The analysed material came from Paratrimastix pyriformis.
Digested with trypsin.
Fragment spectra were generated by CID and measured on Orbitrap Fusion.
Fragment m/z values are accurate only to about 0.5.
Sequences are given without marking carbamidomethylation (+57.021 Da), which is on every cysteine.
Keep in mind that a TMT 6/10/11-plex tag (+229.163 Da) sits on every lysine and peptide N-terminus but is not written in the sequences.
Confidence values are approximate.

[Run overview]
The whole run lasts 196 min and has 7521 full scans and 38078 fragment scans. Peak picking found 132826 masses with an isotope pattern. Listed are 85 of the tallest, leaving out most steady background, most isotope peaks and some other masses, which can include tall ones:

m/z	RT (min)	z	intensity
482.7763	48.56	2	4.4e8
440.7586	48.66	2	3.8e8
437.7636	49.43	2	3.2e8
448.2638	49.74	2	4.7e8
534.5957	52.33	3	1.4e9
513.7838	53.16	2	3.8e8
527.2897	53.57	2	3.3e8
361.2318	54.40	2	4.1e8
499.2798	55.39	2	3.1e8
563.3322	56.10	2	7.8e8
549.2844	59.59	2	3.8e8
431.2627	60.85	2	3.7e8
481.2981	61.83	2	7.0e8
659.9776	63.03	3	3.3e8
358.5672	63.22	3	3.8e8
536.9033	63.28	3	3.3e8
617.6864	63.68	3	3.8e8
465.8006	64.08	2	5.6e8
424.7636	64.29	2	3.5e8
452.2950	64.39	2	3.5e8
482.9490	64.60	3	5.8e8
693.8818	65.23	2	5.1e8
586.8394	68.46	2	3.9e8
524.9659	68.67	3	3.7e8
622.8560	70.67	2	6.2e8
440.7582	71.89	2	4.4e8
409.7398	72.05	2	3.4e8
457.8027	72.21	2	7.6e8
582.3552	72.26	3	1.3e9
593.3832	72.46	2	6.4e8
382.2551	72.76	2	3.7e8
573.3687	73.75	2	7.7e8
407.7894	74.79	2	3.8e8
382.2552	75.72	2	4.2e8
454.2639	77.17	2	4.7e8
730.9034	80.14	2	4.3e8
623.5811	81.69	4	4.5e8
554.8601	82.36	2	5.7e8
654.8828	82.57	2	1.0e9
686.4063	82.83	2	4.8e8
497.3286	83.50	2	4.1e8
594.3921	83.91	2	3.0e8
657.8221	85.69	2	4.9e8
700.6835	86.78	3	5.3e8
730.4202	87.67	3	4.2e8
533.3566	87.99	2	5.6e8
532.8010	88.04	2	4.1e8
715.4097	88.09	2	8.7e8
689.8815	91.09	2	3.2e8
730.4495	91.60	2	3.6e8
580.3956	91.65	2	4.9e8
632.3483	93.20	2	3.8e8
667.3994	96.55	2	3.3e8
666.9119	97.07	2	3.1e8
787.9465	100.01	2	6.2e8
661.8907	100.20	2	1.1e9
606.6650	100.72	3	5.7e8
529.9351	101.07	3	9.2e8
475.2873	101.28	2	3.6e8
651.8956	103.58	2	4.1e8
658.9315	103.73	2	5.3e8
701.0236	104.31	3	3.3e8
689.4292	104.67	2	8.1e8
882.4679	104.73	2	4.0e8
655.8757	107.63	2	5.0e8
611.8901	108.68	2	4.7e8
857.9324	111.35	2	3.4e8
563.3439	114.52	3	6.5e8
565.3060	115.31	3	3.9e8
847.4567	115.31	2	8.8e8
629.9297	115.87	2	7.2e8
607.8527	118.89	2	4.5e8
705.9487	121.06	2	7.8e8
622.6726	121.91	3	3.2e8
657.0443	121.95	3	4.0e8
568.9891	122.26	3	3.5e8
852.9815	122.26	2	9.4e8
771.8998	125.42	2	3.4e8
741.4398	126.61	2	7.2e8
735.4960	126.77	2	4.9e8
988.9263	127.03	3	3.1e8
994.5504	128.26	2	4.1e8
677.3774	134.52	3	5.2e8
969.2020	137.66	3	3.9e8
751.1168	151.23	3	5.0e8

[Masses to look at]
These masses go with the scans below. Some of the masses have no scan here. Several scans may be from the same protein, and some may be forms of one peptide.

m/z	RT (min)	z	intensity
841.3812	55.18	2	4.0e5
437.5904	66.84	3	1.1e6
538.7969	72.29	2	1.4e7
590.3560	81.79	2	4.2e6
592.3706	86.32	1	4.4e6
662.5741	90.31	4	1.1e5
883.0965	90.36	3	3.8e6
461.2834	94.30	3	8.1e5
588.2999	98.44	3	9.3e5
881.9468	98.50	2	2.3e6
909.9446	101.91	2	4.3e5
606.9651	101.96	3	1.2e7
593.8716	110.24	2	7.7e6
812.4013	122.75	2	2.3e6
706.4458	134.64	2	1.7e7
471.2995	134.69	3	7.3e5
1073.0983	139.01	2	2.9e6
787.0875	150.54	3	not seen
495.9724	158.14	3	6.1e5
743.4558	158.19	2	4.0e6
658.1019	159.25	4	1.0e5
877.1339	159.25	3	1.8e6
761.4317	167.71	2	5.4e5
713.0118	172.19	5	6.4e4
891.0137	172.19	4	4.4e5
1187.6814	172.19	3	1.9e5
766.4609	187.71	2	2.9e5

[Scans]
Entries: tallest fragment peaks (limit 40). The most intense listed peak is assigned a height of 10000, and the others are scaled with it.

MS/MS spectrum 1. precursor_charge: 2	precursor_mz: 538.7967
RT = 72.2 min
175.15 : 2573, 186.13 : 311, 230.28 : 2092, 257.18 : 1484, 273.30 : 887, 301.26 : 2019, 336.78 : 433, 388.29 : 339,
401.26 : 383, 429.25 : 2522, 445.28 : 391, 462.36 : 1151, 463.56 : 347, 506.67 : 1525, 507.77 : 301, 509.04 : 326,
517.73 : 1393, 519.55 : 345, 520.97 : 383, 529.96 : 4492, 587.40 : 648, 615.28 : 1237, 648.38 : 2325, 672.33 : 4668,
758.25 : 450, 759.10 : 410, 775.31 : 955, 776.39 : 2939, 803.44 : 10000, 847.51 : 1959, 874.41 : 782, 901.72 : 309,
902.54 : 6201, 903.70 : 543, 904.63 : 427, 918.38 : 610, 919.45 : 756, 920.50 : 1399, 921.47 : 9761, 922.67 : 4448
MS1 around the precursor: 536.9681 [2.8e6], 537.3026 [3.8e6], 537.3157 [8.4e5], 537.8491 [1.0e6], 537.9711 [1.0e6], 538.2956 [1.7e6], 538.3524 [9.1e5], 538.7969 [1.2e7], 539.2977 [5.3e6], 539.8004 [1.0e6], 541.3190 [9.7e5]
Annotation: y(1) 175.15, y(2)-NH3 257.18, a(1) 273.30, b(1) 301.26, y(3)-NH3 388.29, a(2) 401.26, b(2) 429.25, y(4)-NH3 445.28, y(4) 462.36, y(4) isotope 463.56, parent-H2O 2+ 529.96, a(3) 587.40, b(3) 615.28, y(5) 648.38, b(4) 672.33, y(6) 776.39, b(5) 803.44, a(6) 874.41, b(6) 902.54, b(6) isotope 903.70
Likeliest peptide: AQWGMVR
Probability: 99%

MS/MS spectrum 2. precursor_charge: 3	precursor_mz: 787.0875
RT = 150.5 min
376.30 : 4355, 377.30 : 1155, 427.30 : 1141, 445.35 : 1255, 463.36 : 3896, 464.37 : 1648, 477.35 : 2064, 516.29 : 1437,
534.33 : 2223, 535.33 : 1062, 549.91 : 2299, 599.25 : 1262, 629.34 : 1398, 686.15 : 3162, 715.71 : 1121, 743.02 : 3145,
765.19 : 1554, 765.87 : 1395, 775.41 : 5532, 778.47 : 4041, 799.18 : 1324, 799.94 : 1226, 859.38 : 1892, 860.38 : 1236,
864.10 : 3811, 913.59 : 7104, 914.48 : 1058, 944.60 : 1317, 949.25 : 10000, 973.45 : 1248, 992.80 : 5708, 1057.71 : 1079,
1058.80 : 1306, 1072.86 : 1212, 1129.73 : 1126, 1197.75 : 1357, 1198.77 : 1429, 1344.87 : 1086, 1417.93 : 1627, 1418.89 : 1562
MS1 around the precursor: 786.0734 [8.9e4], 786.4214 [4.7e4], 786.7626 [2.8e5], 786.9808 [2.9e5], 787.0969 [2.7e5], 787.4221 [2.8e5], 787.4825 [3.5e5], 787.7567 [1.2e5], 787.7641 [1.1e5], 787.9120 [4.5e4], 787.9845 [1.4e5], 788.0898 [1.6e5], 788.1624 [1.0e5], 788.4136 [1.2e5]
Annotation: y(1) 376.30, y(1) isotope 377.30, y(2) 477.35, b(9) 2+ 549.91, b(10) 2+ 599.25, b(14)-H2O 2+ 859.38, y(15) 2+ 973.45, b(16) 2+ 992.80, b(10) 1197.75, b(11) 1344.87
Likeliest peptide: LAMTPANLGVFEM[+15.9949]DFTK
Probability: 90%

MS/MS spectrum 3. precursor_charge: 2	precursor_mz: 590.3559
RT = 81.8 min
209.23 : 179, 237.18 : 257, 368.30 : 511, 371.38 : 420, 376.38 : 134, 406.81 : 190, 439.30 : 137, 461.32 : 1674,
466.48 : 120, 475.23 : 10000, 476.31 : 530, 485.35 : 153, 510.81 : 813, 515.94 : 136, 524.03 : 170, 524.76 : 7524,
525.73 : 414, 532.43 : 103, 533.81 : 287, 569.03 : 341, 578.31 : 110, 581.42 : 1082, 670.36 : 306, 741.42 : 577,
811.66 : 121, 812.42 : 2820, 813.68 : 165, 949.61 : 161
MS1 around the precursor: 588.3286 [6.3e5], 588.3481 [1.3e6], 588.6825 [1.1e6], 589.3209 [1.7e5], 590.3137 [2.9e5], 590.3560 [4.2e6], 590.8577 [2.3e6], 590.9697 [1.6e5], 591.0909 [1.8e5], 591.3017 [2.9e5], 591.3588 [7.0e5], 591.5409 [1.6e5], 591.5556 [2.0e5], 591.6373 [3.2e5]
Annotation: y(3) 368.30, y(4) 439.30, b(8) 2+ 475.23, b(3) 485.35, b(9) 2+ 524.76, parent-H2O 2+ 581.42, b(5) 670.36, b(6) 741.42, b(7) 812.42, b(8) 949.61
Likeliest peptide: ALAGQAAHVL
Probability: 99%

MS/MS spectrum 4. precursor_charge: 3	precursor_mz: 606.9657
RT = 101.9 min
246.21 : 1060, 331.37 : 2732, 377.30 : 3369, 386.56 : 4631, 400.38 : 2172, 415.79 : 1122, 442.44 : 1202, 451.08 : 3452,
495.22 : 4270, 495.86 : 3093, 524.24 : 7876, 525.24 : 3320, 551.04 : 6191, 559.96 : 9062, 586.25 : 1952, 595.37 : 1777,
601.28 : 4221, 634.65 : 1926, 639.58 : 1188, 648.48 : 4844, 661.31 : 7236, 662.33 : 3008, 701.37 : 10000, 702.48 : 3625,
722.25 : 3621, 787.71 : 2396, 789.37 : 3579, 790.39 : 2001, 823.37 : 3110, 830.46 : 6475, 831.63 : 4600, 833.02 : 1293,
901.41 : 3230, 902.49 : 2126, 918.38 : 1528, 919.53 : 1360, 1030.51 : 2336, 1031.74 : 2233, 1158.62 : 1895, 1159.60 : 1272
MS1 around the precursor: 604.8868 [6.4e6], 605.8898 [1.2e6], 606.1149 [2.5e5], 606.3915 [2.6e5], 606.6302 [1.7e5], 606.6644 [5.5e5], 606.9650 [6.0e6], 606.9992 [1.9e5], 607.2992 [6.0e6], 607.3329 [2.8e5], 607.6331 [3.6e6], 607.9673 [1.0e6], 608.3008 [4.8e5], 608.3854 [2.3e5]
Annotation: y(2) 246.21, y(5) 2+ 331.37, y(3) 377.30, b(2) 400.38, b(5) 2+ 415.79, b(6)-H2O 2+ 442.44, b(6) 2+ 451.08, y(8) 2+ 495.22, y(4) 524.24, y(4) isotope 525.24, y(9) 2+ 559.96, b(3) 586.25, parent-H2O 3+ 601.28, b(9)-H2O 2+ 639.58, b(9) 2+ 648.48, y(5) 661.31, y(5) isotope 662.33, b(4) 701.37, b(4) isotope 702.48, b(10) 2+ 722.25, b(11) 2+ 787.71, y(6) 789.37, y(6) isotope 790.39, b(12) 2+ 823.37, b(5) 830.46, b(6) 901.41, b(6) isotope 902.49, y(7) 918.38, b(7) 1030.51, b(8) 1158.62, b(8) isotope 1159.60
Likeliest peptide: AVWDEAEQHFMAR
Probability: 99%

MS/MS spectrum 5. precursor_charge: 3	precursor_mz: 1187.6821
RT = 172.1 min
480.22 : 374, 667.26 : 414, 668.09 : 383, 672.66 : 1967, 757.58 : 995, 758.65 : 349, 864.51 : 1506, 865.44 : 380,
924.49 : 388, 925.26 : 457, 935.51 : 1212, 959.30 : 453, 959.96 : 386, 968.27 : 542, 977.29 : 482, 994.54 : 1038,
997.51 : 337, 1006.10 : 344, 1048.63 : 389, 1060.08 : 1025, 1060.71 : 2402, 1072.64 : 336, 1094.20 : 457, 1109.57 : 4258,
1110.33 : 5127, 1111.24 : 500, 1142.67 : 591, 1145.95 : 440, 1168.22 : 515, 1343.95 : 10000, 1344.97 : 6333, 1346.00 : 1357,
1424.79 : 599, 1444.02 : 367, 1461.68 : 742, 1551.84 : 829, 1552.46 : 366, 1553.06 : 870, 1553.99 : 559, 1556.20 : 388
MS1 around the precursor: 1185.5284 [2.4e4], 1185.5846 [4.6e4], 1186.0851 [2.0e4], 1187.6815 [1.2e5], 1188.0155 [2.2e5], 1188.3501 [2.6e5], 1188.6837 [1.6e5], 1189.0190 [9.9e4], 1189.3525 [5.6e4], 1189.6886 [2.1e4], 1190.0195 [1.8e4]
Annotation: y(13) 2+ 672.66, b(5) 757.58, b(5) isotope 758.65, y(8) 864.51, y(8) isotope 865.44, b(16) 2+ 924.49, y(9) 935.51, b(17) 2+ 968.27, b(18)-H2O 2+ 994.54, y(10) 1048.63, b(19) 2+ 1060.08, b(20) 2+ 1109.57, b(8) 1142.67, y(13) 1343.95, y(13) isotope 1344.97, y(14)-H2O 1424.79, b(12) 1551.84
Likeliest peptide: VILAMPQCPLAQPAGASALVPPTIAPPSVVPLR
Probability: 90%

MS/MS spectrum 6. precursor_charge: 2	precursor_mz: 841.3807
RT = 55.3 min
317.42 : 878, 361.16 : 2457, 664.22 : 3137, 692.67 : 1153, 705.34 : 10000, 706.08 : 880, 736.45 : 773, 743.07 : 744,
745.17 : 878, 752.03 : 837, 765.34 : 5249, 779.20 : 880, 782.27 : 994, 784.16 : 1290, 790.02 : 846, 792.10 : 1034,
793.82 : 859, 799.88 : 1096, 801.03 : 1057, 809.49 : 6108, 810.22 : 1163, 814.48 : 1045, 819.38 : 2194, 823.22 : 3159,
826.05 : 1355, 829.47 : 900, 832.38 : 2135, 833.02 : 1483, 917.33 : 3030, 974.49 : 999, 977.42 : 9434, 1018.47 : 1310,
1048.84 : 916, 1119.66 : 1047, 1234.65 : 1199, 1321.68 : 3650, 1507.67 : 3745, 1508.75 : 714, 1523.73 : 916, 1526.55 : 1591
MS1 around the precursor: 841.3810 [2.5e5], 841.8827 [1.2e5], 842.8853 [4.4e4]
Annotation: b(1) 317.42, y(3) 361.16, b(4) 664.22, y(7) 705.34, b(5) 765.34, parent-H2O 2+ 832.38, y(9) 917.33, b(7) 977.42, y(10) 1018.47, b(9) 1119.66, y(12) 1234.65, b(11) 1321.68, b(13) 1507.67, b(13) isotope 1508.75
Likeliest peptide: SMSETPDAASDADR
Probability: 99%

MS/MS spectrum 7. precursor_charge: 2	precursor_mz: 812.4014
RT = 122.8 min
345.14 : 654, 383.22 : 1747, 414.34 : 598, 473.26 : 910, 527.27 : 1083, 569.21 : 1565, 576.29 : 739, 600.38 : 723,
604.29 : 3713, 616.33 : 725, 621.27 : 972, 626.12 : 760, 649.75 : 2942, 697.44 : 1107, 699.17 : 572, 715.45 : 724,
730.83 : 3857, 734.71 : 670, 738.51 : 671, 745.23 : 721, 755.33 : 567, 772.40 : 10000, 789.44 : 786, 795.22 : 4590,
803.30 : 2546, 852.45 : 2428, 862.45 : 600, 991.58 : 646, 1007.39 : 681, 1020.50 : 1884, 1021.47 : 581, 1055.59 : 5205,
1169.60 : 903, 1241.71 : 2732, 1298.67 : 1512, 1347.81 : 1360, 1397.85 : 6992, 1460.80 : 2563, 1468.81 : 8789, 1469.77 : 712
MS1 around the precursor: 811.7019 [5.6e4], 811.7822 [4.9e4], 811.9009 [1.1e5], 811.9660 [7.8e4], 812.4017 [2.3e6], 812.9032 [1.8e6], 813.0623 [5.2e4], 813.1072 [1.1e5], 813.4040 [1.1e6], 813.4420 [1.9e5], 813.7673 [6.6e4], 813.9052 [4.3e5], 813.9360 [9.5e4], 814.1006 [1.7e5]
Annotation: b(1) 345.14, y(4) 383.22, b(2) 473.26, y(5) 569.21, b(3) 604.29, b(5) 772.40, parent-H2O 2+ 803.30, y(7) 852.45, y(9) 1020.50, y(9) isotope 1021.47, b(7) 1055.59, b(8) 1241.71, b(9) 1298.67, b(10) 1397.85, b(11) 1468.81, b(11) isotope 1469.77
Likeliest peptide: DQMPAPWWGVAH
Probability: 99%

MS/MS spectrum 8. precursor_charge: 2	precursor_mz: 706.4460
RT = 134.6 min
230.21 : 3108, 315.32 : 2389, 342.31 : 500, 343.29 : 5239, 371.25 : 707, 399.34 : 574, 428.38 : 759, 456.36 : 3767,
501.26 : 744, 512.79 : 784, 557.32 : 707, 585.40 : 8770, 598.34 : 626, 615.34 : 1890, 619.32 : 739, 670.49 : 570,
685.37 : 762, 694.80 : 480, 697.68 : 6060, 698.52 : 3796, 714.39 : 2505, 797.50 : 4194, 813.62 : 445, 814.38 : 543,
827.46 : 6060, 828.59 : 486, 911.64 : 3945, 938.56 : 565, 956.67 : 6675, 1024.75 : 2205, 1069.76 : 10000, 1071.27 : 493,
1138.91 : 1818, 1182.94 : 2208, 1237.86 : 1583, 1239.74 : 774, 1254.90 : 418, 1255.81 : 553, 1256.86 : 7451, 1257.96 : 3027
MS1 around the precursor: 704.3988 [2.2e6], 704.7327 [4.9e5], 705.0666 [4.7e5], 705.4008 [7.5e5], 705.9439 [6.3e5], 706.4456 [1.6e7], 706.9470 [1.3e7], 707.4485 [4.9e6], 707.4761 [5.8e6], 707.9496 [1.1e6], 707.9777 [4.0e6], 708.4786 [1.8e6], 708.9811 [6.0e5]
Annotation: a(1) 315.32, b(1) 343.29, y(3)-NH3 371.25, a(2) 428.38, b(2) 456.36, y(4) 501.26, a(3) 557.32, b(3) 585.40, y(5)-NH3 598.34, y(5) 615.34, a(4) 670.49, parent-H2O 2+ 697.68, y(6) 714.39, b(5) 797.50, y(7) 827.46, y(7) isotope 828.59, b(6) 911.64, y(8)-H2O 938.56, y(8) 956.67, b(7) 1024.75, y(9) 1069.76, b(8) 1138.91, b(9) 1237.86
Likeliest peptide: LLEIVNLNVR
Probability: 99%

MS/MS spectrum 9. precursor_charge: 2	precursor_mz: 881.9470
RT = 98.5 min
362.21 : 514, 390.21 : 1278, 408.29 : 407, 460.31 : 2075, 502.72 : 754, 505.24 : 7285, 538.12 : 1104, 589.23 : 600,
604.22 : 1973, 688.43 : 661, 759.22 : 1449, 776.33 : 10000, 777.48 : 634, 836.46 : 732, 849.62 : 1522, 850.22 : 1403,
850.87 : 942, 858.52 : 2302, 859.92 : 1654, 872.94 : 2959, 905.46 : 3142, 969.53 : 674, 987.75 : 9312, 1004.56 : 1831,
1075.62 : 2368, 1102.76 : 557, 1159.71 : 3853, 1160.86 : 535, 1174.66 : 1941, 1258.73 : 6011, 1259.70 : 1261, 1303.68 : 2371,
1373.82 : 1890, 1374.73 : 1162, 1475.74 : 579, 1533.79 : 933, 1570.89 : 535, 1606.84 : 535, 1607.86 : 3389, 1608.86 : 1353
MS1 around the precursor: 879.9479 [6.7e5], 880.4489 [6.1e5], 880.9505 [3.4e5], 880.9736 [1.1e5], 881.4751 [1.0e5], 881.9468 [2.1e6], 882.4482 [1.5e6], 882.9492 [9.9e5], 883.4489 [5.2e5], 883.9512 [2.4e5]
Annotation: a(1) 362.21, b(1) 390.21, y(4) 460.31, b(2) 505.24, y(5) 589.23, b(3) 604.22, y(6) 688.43, b(5) 776.33, b(5) isotope 777.48, y(8) 858.52, parent-H2O 2+ 872.94, b(6) 905.46, y(9)-H2O 969.53, y(9) 987.75, b(7) 1004.56, b(8) 1075.62, y(10) 1102.76, y(11) 1159.71, y(11) isotope 1160.86, b(9) 1174.66, y(12) 1258.73, y(12) isotope 1259.70, b(10) 1303.68, y(13) 1373.82, b(11) 1374.73, b(12) 1475.74, b(13)-H2O 1570.89
Likeliest peptide: CDVGDEVAVEATLR
Probability: 99%

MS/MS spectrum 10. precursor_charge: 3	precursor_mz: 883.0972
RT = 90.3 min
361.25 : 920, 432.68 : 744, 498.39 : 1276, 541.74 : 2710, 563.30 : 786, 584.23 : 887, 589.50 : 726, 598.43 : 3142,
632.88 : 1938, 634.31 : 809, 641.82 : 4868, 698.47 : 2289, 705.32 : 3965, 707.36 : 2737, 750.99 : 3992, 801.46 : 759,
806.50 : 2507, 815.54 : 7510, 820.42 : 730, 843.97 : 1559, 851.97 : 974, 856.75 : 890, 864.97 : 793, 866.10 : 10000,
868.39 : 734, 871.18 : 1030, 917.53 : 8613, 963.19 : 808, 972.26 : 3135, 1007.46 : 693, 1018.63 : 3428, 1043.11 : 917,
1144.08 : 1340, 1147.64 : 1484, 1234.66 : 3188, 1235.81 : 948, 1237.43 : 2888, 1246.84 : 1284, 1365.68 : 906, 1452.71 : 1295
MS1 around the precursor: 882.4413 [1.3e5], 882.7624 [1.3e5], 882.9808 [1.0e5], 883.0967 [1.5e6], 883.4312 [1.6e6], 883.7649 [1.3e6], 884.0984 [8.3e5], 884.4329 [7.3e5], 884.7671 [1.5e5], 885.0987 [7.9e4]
Against scan 6, this peptide measures about 965.52 Da heavier. The peaks in common include that scan's y(3), y(7), y(9), y(10) and y(12).
Annotation: y(3) 361.25, b(4) 2+ 498.39, y(5) 563.30, b(6)-H2O 2+ 589.50, b(6) 2+ 598.43, y(6) 634.31, b(7) 2+ 641.82, y(7) 705.32, b(8) 2+ 707.36, b(9) 2+ 750.99, b(10)-H2O 2+ 806.50, b(10) 2+ 815.54, y(8) 820.42, b(11) 2+ 866.10, y(9) 917.53, b(13)-H2O 2+ 963.19, b(13) 2+ 972.26, b(14) 2+ 1007.46, y(10) 1018.63, b(15) 2+ 1043.11, b(17) 2+ 1144.08, y(11) 1147.64, y(12) 1234.66, y(12) isotope 1235.81, b(19) 2+ 1237.43, y(13) 1365.68, y(14) 1452.71
Likeliest peptide: KNYMSLSMSETPDAASDADR
Probability: 99%

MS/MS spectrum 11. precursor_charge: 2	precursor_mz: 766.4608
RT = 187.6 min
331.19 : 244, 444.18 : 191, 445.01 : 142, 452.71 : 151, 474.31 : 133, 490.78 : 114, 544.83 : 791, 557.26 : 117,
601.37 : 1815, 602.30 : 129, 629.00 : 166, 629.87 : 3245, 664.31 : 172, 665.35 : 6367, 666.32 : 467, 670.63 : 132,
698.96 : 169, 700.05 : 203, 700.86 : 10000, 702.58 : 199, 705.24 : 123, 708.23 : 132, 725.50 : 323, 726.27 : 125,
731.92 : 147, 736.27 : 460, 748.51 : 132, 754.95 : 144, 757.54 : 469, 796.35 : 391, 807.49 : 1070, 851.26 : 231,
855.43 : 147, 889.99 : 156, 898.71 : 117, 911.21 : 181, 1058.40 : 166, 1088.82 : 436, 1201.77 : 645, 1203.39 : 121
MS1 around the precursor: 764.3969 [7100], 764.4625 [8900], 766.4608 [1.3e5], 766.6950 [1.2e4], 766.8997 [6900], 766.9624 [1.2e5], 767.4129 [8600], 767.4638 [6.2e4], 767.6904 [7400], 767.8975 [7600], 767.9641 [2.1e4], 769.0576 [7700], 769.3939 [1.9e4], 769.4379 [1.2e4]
Annotation: y(4) 331.19, y(8) 725.50, b(4) 736.27, parent-H2O 2+ 757.54, y(9) 796.35, b(5) 807.49, b(8) 1088.82, b(9) 1201.77
Likeliest peptide: LMYVAPALIGAAL
Probability: 90%

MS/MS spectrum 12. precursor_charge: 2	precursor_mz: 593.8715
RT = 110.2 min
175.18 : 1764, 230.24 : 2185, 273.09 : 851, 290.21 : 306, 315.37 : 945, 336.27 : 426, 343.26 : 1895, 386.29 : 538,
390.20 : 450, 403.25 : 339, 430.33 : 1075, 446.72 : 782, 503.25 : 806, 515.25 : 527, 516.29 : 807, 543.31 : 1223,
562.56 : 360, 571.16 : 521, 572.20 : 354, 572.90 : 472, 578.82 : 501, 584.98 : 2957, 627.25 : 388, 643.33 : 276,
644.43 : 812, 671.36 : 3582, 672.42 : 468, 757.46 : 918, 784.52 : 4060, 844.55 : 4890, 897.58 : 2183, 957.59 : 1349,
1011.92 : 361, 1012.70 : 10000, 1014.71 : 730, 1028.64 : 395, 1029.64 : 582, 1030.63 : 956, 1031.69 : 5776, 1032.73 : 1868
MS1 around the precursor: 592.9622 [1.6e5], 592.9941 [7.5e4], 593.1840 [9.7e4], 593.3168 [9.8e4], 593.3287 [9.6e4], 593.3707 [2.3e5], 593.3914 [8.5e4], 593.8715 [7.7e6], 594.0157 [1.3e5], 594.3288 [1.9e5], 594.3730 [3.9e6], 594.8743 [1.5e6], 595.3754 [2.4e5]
Annotation: y(1) 175.18, y(2)-NH3 273.09, y(2) 290.21, a(1) 315.37, b(1) 343.26, y(3)-NH3 386.29, y(3) 403.25, b(2) 430.33, a(3) 515.25, y(4) 516.29, b(3) 543.31, parent-H2O 2+ 584.98, y(5) 644.43, b(4) 671.36, b(4) isotope 672.42, y(6) 757.46, b(5) 784.52, y(7) 844.55, b(6) 897.58, b(7) 1012.70
Likeliest peptide: LSLQLIDR
Probability: 99%

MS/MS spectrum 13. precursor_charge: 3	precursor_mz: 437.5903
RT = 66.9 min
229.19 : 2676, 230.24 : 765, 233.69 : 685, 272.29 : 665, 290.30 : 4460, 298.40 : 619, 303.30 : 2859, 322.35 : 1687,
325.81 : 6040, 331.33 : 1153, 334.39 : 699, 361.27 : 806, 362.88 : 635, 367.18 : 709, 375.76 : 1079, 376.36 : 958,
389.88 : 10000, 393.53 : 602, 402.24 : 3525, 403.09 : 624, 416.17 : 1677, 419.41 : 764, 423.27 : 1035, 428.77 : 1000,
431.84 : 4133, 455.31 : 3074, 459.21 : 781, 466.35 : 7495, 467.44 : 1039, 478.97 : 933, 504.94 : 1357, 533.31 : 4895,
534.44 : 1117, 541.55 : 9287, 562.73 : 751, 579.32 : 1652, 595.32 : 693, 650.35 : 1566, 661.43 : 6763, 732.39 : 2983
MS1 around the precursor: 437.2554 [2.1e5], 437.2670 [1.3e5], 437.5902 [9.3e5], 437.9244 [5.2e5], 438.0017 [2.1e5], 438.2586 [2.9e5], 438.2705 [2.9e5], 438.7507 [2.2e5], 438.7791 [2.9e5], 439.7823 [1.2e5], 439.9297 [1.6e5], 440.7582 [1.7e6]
Annotation: y(2)-NH3 229.19, b(2) 2+ 233.69, b(3) 2+ 290.30, y(3) 303.30, b(4) 2+ 325.81, y(6) 2+ 331.33, b(5) 2+ 389.88, y(4) 402.24, y(4) isotope 403.09, y(8) 2+ 423.27, parent-H2O 3+ 431.84, b(6) 2+ 455.31, b(2) 466.35, b(2) isotope 467.44, b(7) 2+ 504.94, y(5) or b(8) 2+ 533.31, b(3) 579.32, b(4) 650.35, y(6) 661.43, y(7) 732.39
Likeliest peptide: VHIAQMVGAR
Probability: 99%

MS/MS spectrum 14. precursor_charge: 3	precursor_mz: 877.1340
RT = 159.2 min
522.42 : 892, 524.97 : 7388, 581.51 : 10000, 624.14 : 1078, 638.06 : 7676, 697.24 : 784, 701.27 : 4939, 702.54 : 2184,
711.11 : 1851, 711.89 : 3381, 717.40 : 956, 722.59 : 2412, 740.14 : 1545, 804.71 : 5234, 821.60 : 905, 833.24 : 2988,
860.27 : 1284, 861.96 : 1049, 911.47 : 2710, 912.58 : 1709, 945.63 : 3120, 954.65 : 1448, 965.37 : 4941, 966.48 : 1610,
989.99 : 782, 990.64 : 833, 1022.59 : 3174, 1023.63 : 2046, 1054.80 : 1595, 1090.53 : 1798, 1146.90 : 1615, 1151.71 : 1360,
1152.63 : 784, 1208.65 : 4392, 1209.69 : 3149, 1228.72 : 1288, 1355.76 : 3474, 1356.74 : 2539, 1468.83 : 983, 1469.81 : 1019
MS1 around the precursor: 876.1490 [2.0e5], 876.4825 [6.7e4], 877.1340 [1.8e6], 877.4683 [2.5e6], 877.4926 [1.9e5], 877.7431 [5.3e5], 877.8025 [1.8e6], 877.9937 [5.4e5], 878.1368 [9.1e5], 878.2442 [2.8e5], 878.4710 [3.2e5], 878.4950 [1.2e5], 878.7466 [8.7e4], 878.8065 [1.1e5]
Annotation: y(4) 522.42, b(7) 2+ 524.97, b(8) 2+ 581.51, b(9) 2+ 638.06, b(4) 701.27, b(10) 2+ 711.89, y(6) 722.59, b(11) 2+ 740.14, b(12) 2+ 804.71, y(7) 821.60, b(13) 2+ 833.24, y(16) 2+ 860.27, b(6) 911.47, b(6) isotope 912.58, b(16)-H2O 2+ 945.63, b(16) 2+ 954.65, y(9) or y(18) 2+ 965.37, b(17) 2+ 989.99, y(10) 1022.59, y(10) isotope 1023.63, b(18) 2+ 1054.80, b(19) 2+ 1090.53, b(20) 2+ 1146.90, y(11) 1151.71, y(11) isotope 1152.63, y(12) 1208.65, y(12) isotope 1209.69, y(13) 1355.76, y(13) isotope 1356.74, y(14) 1468.83, y(14) isotope 1469.81
Likeliest peptide: EQVDPIHLLFGEGGSVAEALYR
Probability: 99%

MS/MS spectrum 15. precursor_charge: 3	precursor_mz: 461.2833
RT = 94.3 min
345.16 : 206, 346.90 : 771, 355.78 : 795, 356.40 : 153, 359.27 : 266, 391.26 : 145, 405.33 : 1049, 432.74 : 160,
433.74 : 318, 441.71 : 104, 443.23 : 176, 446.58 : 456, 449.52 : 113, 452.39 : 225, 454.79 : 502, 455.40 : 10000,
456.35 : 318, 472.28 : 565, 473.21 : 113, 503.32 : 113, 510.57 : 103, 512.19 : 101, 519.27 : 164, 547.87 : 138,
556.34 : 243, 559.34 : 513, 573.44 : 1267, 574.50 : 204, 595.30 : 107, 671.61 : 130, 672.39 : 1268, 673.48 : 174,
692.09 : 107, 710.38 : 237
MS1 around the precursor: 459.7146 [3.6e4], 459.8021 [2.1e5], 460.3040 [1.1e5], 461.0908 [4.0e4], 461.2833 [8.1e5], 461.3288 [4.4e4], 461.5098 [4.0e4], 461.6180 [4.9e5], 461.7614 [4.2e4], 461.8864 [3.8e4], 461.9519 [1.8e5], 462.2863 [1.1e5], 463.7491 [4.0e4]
Annotation: b(1) 345.16, y(6) 2+ 355.78, y(3) 359.27, b(5) 2+ 405.33, parent-H2O 3+ 455.40, y(4) 472.28, y(4) isotope 473.21, y(5)-NH3 556.34, b(3) 559.34, y(5) 573.44, y(5) isotope 574.50, b(4) 672.39, b(4) isotope 673.48, y(6) 710.38
Likeliest peptide: DTLLHTLAIR
Probability: 99%

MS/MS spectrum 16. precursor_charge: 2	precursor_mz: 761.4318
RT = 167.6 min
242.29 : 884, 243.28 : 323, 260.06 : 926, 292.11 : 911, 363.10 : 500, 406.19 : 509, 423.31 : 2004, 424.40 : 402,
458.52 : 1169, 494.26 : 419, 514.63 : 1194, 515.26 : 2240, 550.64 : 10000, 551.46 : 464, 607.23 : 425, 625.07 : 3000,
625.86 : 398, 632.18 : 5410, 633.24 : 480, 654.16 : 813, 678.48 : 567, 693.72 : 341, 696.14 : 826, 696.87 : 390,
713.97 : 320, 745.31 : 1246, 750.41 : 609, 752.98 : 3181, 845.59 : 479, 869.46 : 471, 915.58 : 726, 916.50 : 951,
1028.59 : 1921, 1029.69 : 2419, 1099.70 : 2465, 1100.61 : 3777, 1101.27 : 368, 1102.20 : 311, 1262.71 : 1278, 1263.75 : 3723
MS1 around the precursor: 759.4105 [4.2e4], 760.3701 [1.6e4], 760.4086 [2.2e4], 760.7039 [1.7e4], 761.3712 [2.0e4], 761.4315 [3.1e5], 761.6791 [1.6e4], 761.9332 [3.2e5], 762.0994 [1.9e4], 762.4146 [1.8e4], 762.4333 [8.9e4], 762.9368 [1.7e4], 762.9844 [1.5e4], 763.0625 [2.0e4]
Annotation: y(2)-H2O 242.29, y(2) 260.06, y(3)-NH3 406.19, y(3) 423.31, y(3) isotope 424.40, y(4) 494.26, y(6) 678.48, b(6) 915.58, b(7) 1028.59, b(8) 1099.70, b(9) 1262.71
Likeliest peptide: LMLQEALAYQL
Probability: 99%

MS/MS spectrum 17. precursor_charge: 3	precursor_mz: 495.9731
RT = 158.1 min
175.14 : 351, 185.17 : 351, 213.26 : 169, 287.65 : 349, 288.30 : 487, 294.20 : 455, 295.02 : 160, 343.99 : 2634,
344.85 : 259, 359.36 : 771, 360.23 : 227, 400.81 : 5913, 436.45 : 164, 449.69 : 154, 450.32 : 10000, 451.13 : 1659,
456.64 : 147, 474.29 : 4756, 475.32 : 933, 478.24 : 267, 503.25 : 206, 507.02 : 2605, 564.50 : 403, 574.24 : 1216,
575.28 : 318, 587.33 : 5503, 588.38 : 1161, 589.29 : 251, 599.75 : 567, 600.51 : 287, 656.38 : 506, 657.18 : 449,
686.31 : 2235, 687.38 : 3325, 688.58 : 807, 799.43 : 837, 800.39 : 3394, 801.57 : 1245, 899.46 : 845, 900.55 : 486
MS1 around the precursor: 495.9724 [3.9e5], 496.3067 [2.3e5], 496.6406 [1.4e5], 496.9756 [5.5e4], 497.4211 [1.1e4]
Annotation: y(1) 175.14, y(2) 288.30, y(5) 2+ 294.20, y(6) 2+ 343.99, y(3) 359.36, y(3) isotope 360.23, b(6) 2+ 450.32, y(4) 474.29, b(2) 503.25, b(7) 2+ 507.02, b(8) 2+ 564.50, b(3) 574.24, b(3) isotope 575.28, y(5) 587.33, y(5) isotope 588.38, b(9) 2+ 599.75, b(10) 2+ 656.38, y(6) 686.31, b(4) 687.38, y(7) 799.43, b(5) 800.39, b(5) isotope 801.57, b(6) 899.46, b(6) isotope 900.55
Likeliest peptide: LCALLVLDALR
Probability: 99%

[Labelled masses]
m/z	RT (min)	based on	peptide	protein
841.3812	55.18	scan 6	SMSETPDAASDADR	Highly reducing polyketide synthase sdnO (A0ABQ8UFG9)
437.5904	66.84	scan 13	VHIAQMVGAR	Highly reducing polyketide synthase sdnO (A0ABQ8UFG9)
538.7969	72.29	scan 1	AQWGMVR	Highly reducing polyketide synthase sdnO (A0ABQ8UFG9)
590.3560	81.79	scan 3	ALAGQAAHVL	Highly reducing polyketide synthase sdnO (A0ABQ8UFG9)
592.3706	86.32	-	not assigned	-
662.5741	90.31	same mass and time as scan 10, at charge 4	KNYMSLSMSETPDAASDADR	Highly reducing polyketide synthase sdnO (A0ABQ8UFG9)
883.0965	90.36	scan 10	KNYMSLSMSETPDAASDADR	Highly reducing polyketide synthase sdnO (A0ABQ8UFG9)
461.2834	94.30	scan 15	DTLLHTLAIR	Highly reducing polyketide synthase sdnO (A0ABQ8UFG9)
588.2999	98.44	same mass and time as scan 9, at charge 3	CDVGDEVAVEATLR	Highly reducing polyketide synthase sdnO (A0ABQ8UFG9)
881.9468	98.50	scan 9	CDVGDEVAVEATLR	Highly reducing polyketide synthase sdnO (A0ABQ8UFG9)
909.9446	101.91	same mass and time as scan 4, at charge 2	AVWDEAEQHFMAR	Highly reducing polyketide synthase sdnO (A0ABQ8UFG9)
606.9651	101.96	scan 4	AVWDEAEQHFMAR	Highly reducing polyketide synthase sdnO (A0ABQ8UFG9)
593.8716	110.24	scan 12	LSLQLIDR	Highly reducing polyketide synthase sdnO (A0ABQ8UFG9)
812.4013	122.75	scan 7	DQMPAPWWGVAH	Highly reducing polyketide synthase sdnO (A0ABQ8UFG9)
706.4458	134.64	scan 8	LLEIVNLNVR	Highly reducing polyketide synthase sdnO (A0ABQ8UFG9)
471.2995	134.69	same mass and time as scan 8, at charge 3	LLEIVNLNVR	Highly reducing polyketide synthase sdnO (A0ABQ8UFG9)
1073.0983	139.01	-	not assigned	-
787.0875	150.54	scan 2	LAMTPANLGVFEM[+15.9949]DFTK	Highly reducing polyketide synthase sdnO (A0ABQ8UFG9)
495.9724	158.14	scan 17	LCALLVLDALR	Highly reducing polyketide synthase sdnO (A0ABQ8UFG9)
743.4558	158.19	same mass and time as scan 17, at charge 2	LCALLVLDALR	Highly reducing polyketide synthase sdnO (A0ABQ8UFG9)
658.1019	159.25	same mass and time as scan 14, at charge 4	EQVDPIHLLFGEGGSVAEALYR	Highly reducing polyketide synthase sdnO (A0ABQ8UFG9)
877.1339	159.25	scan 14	EQVDPIHLLFGEGGSVAEALYR	Highly reducing polyketide synthase sdnO (A0ABQ8UFG9)
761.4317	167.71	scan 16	LMLQEALAYQL	Highly reducing polyketide synthase sdnO (A0ABQ8UFG9)
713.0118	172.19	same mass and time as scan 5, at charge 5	VILAMPQCPLAQPAGASALVPPTIAPPSVVPLR	Highly reducing polyketide synthase sdnO (A0ABQ8UFG9)
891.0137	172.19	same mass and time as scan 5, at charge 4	VILAMPQCPLAQPAGASALVPPTIAPPSVVPLR	Highly reducing polyketide synthase sdnO (A0ABQ8UFG9)
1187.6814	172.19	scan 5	VILAMPQCPLAQPAGASALVPPTIAPPSVVPLR	Highly reducing polyketide synthase sdnO (A0ABQ8UFG9)
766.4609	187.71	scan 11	LMYVAPALIGAAL	Highly reducing polyketide synthase sdnO (A0ABQ8UFG9)

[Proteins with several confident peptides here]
- Scans 1, 2, 3, 4, 5, 6, 7, 8, 9, 10, 11, 12, 13, 14, 15, 16 and 17: 17 peptides of Highly reducing polyketide synthase sdnO (PAPYR_8743, A0ABQ8UFG9). These scans cover residues 1407-1417, 1525-1546, 1875-1886, 1981-1987, 2240-2249, 2355-2367, 2408-2440, 2583-2596, 2792-2808, 2879-2888, 2939-2946, 3023-3035, 3065-3084, 3229-3238, 3416-3426 and 3437-3446 of its 3497 residues.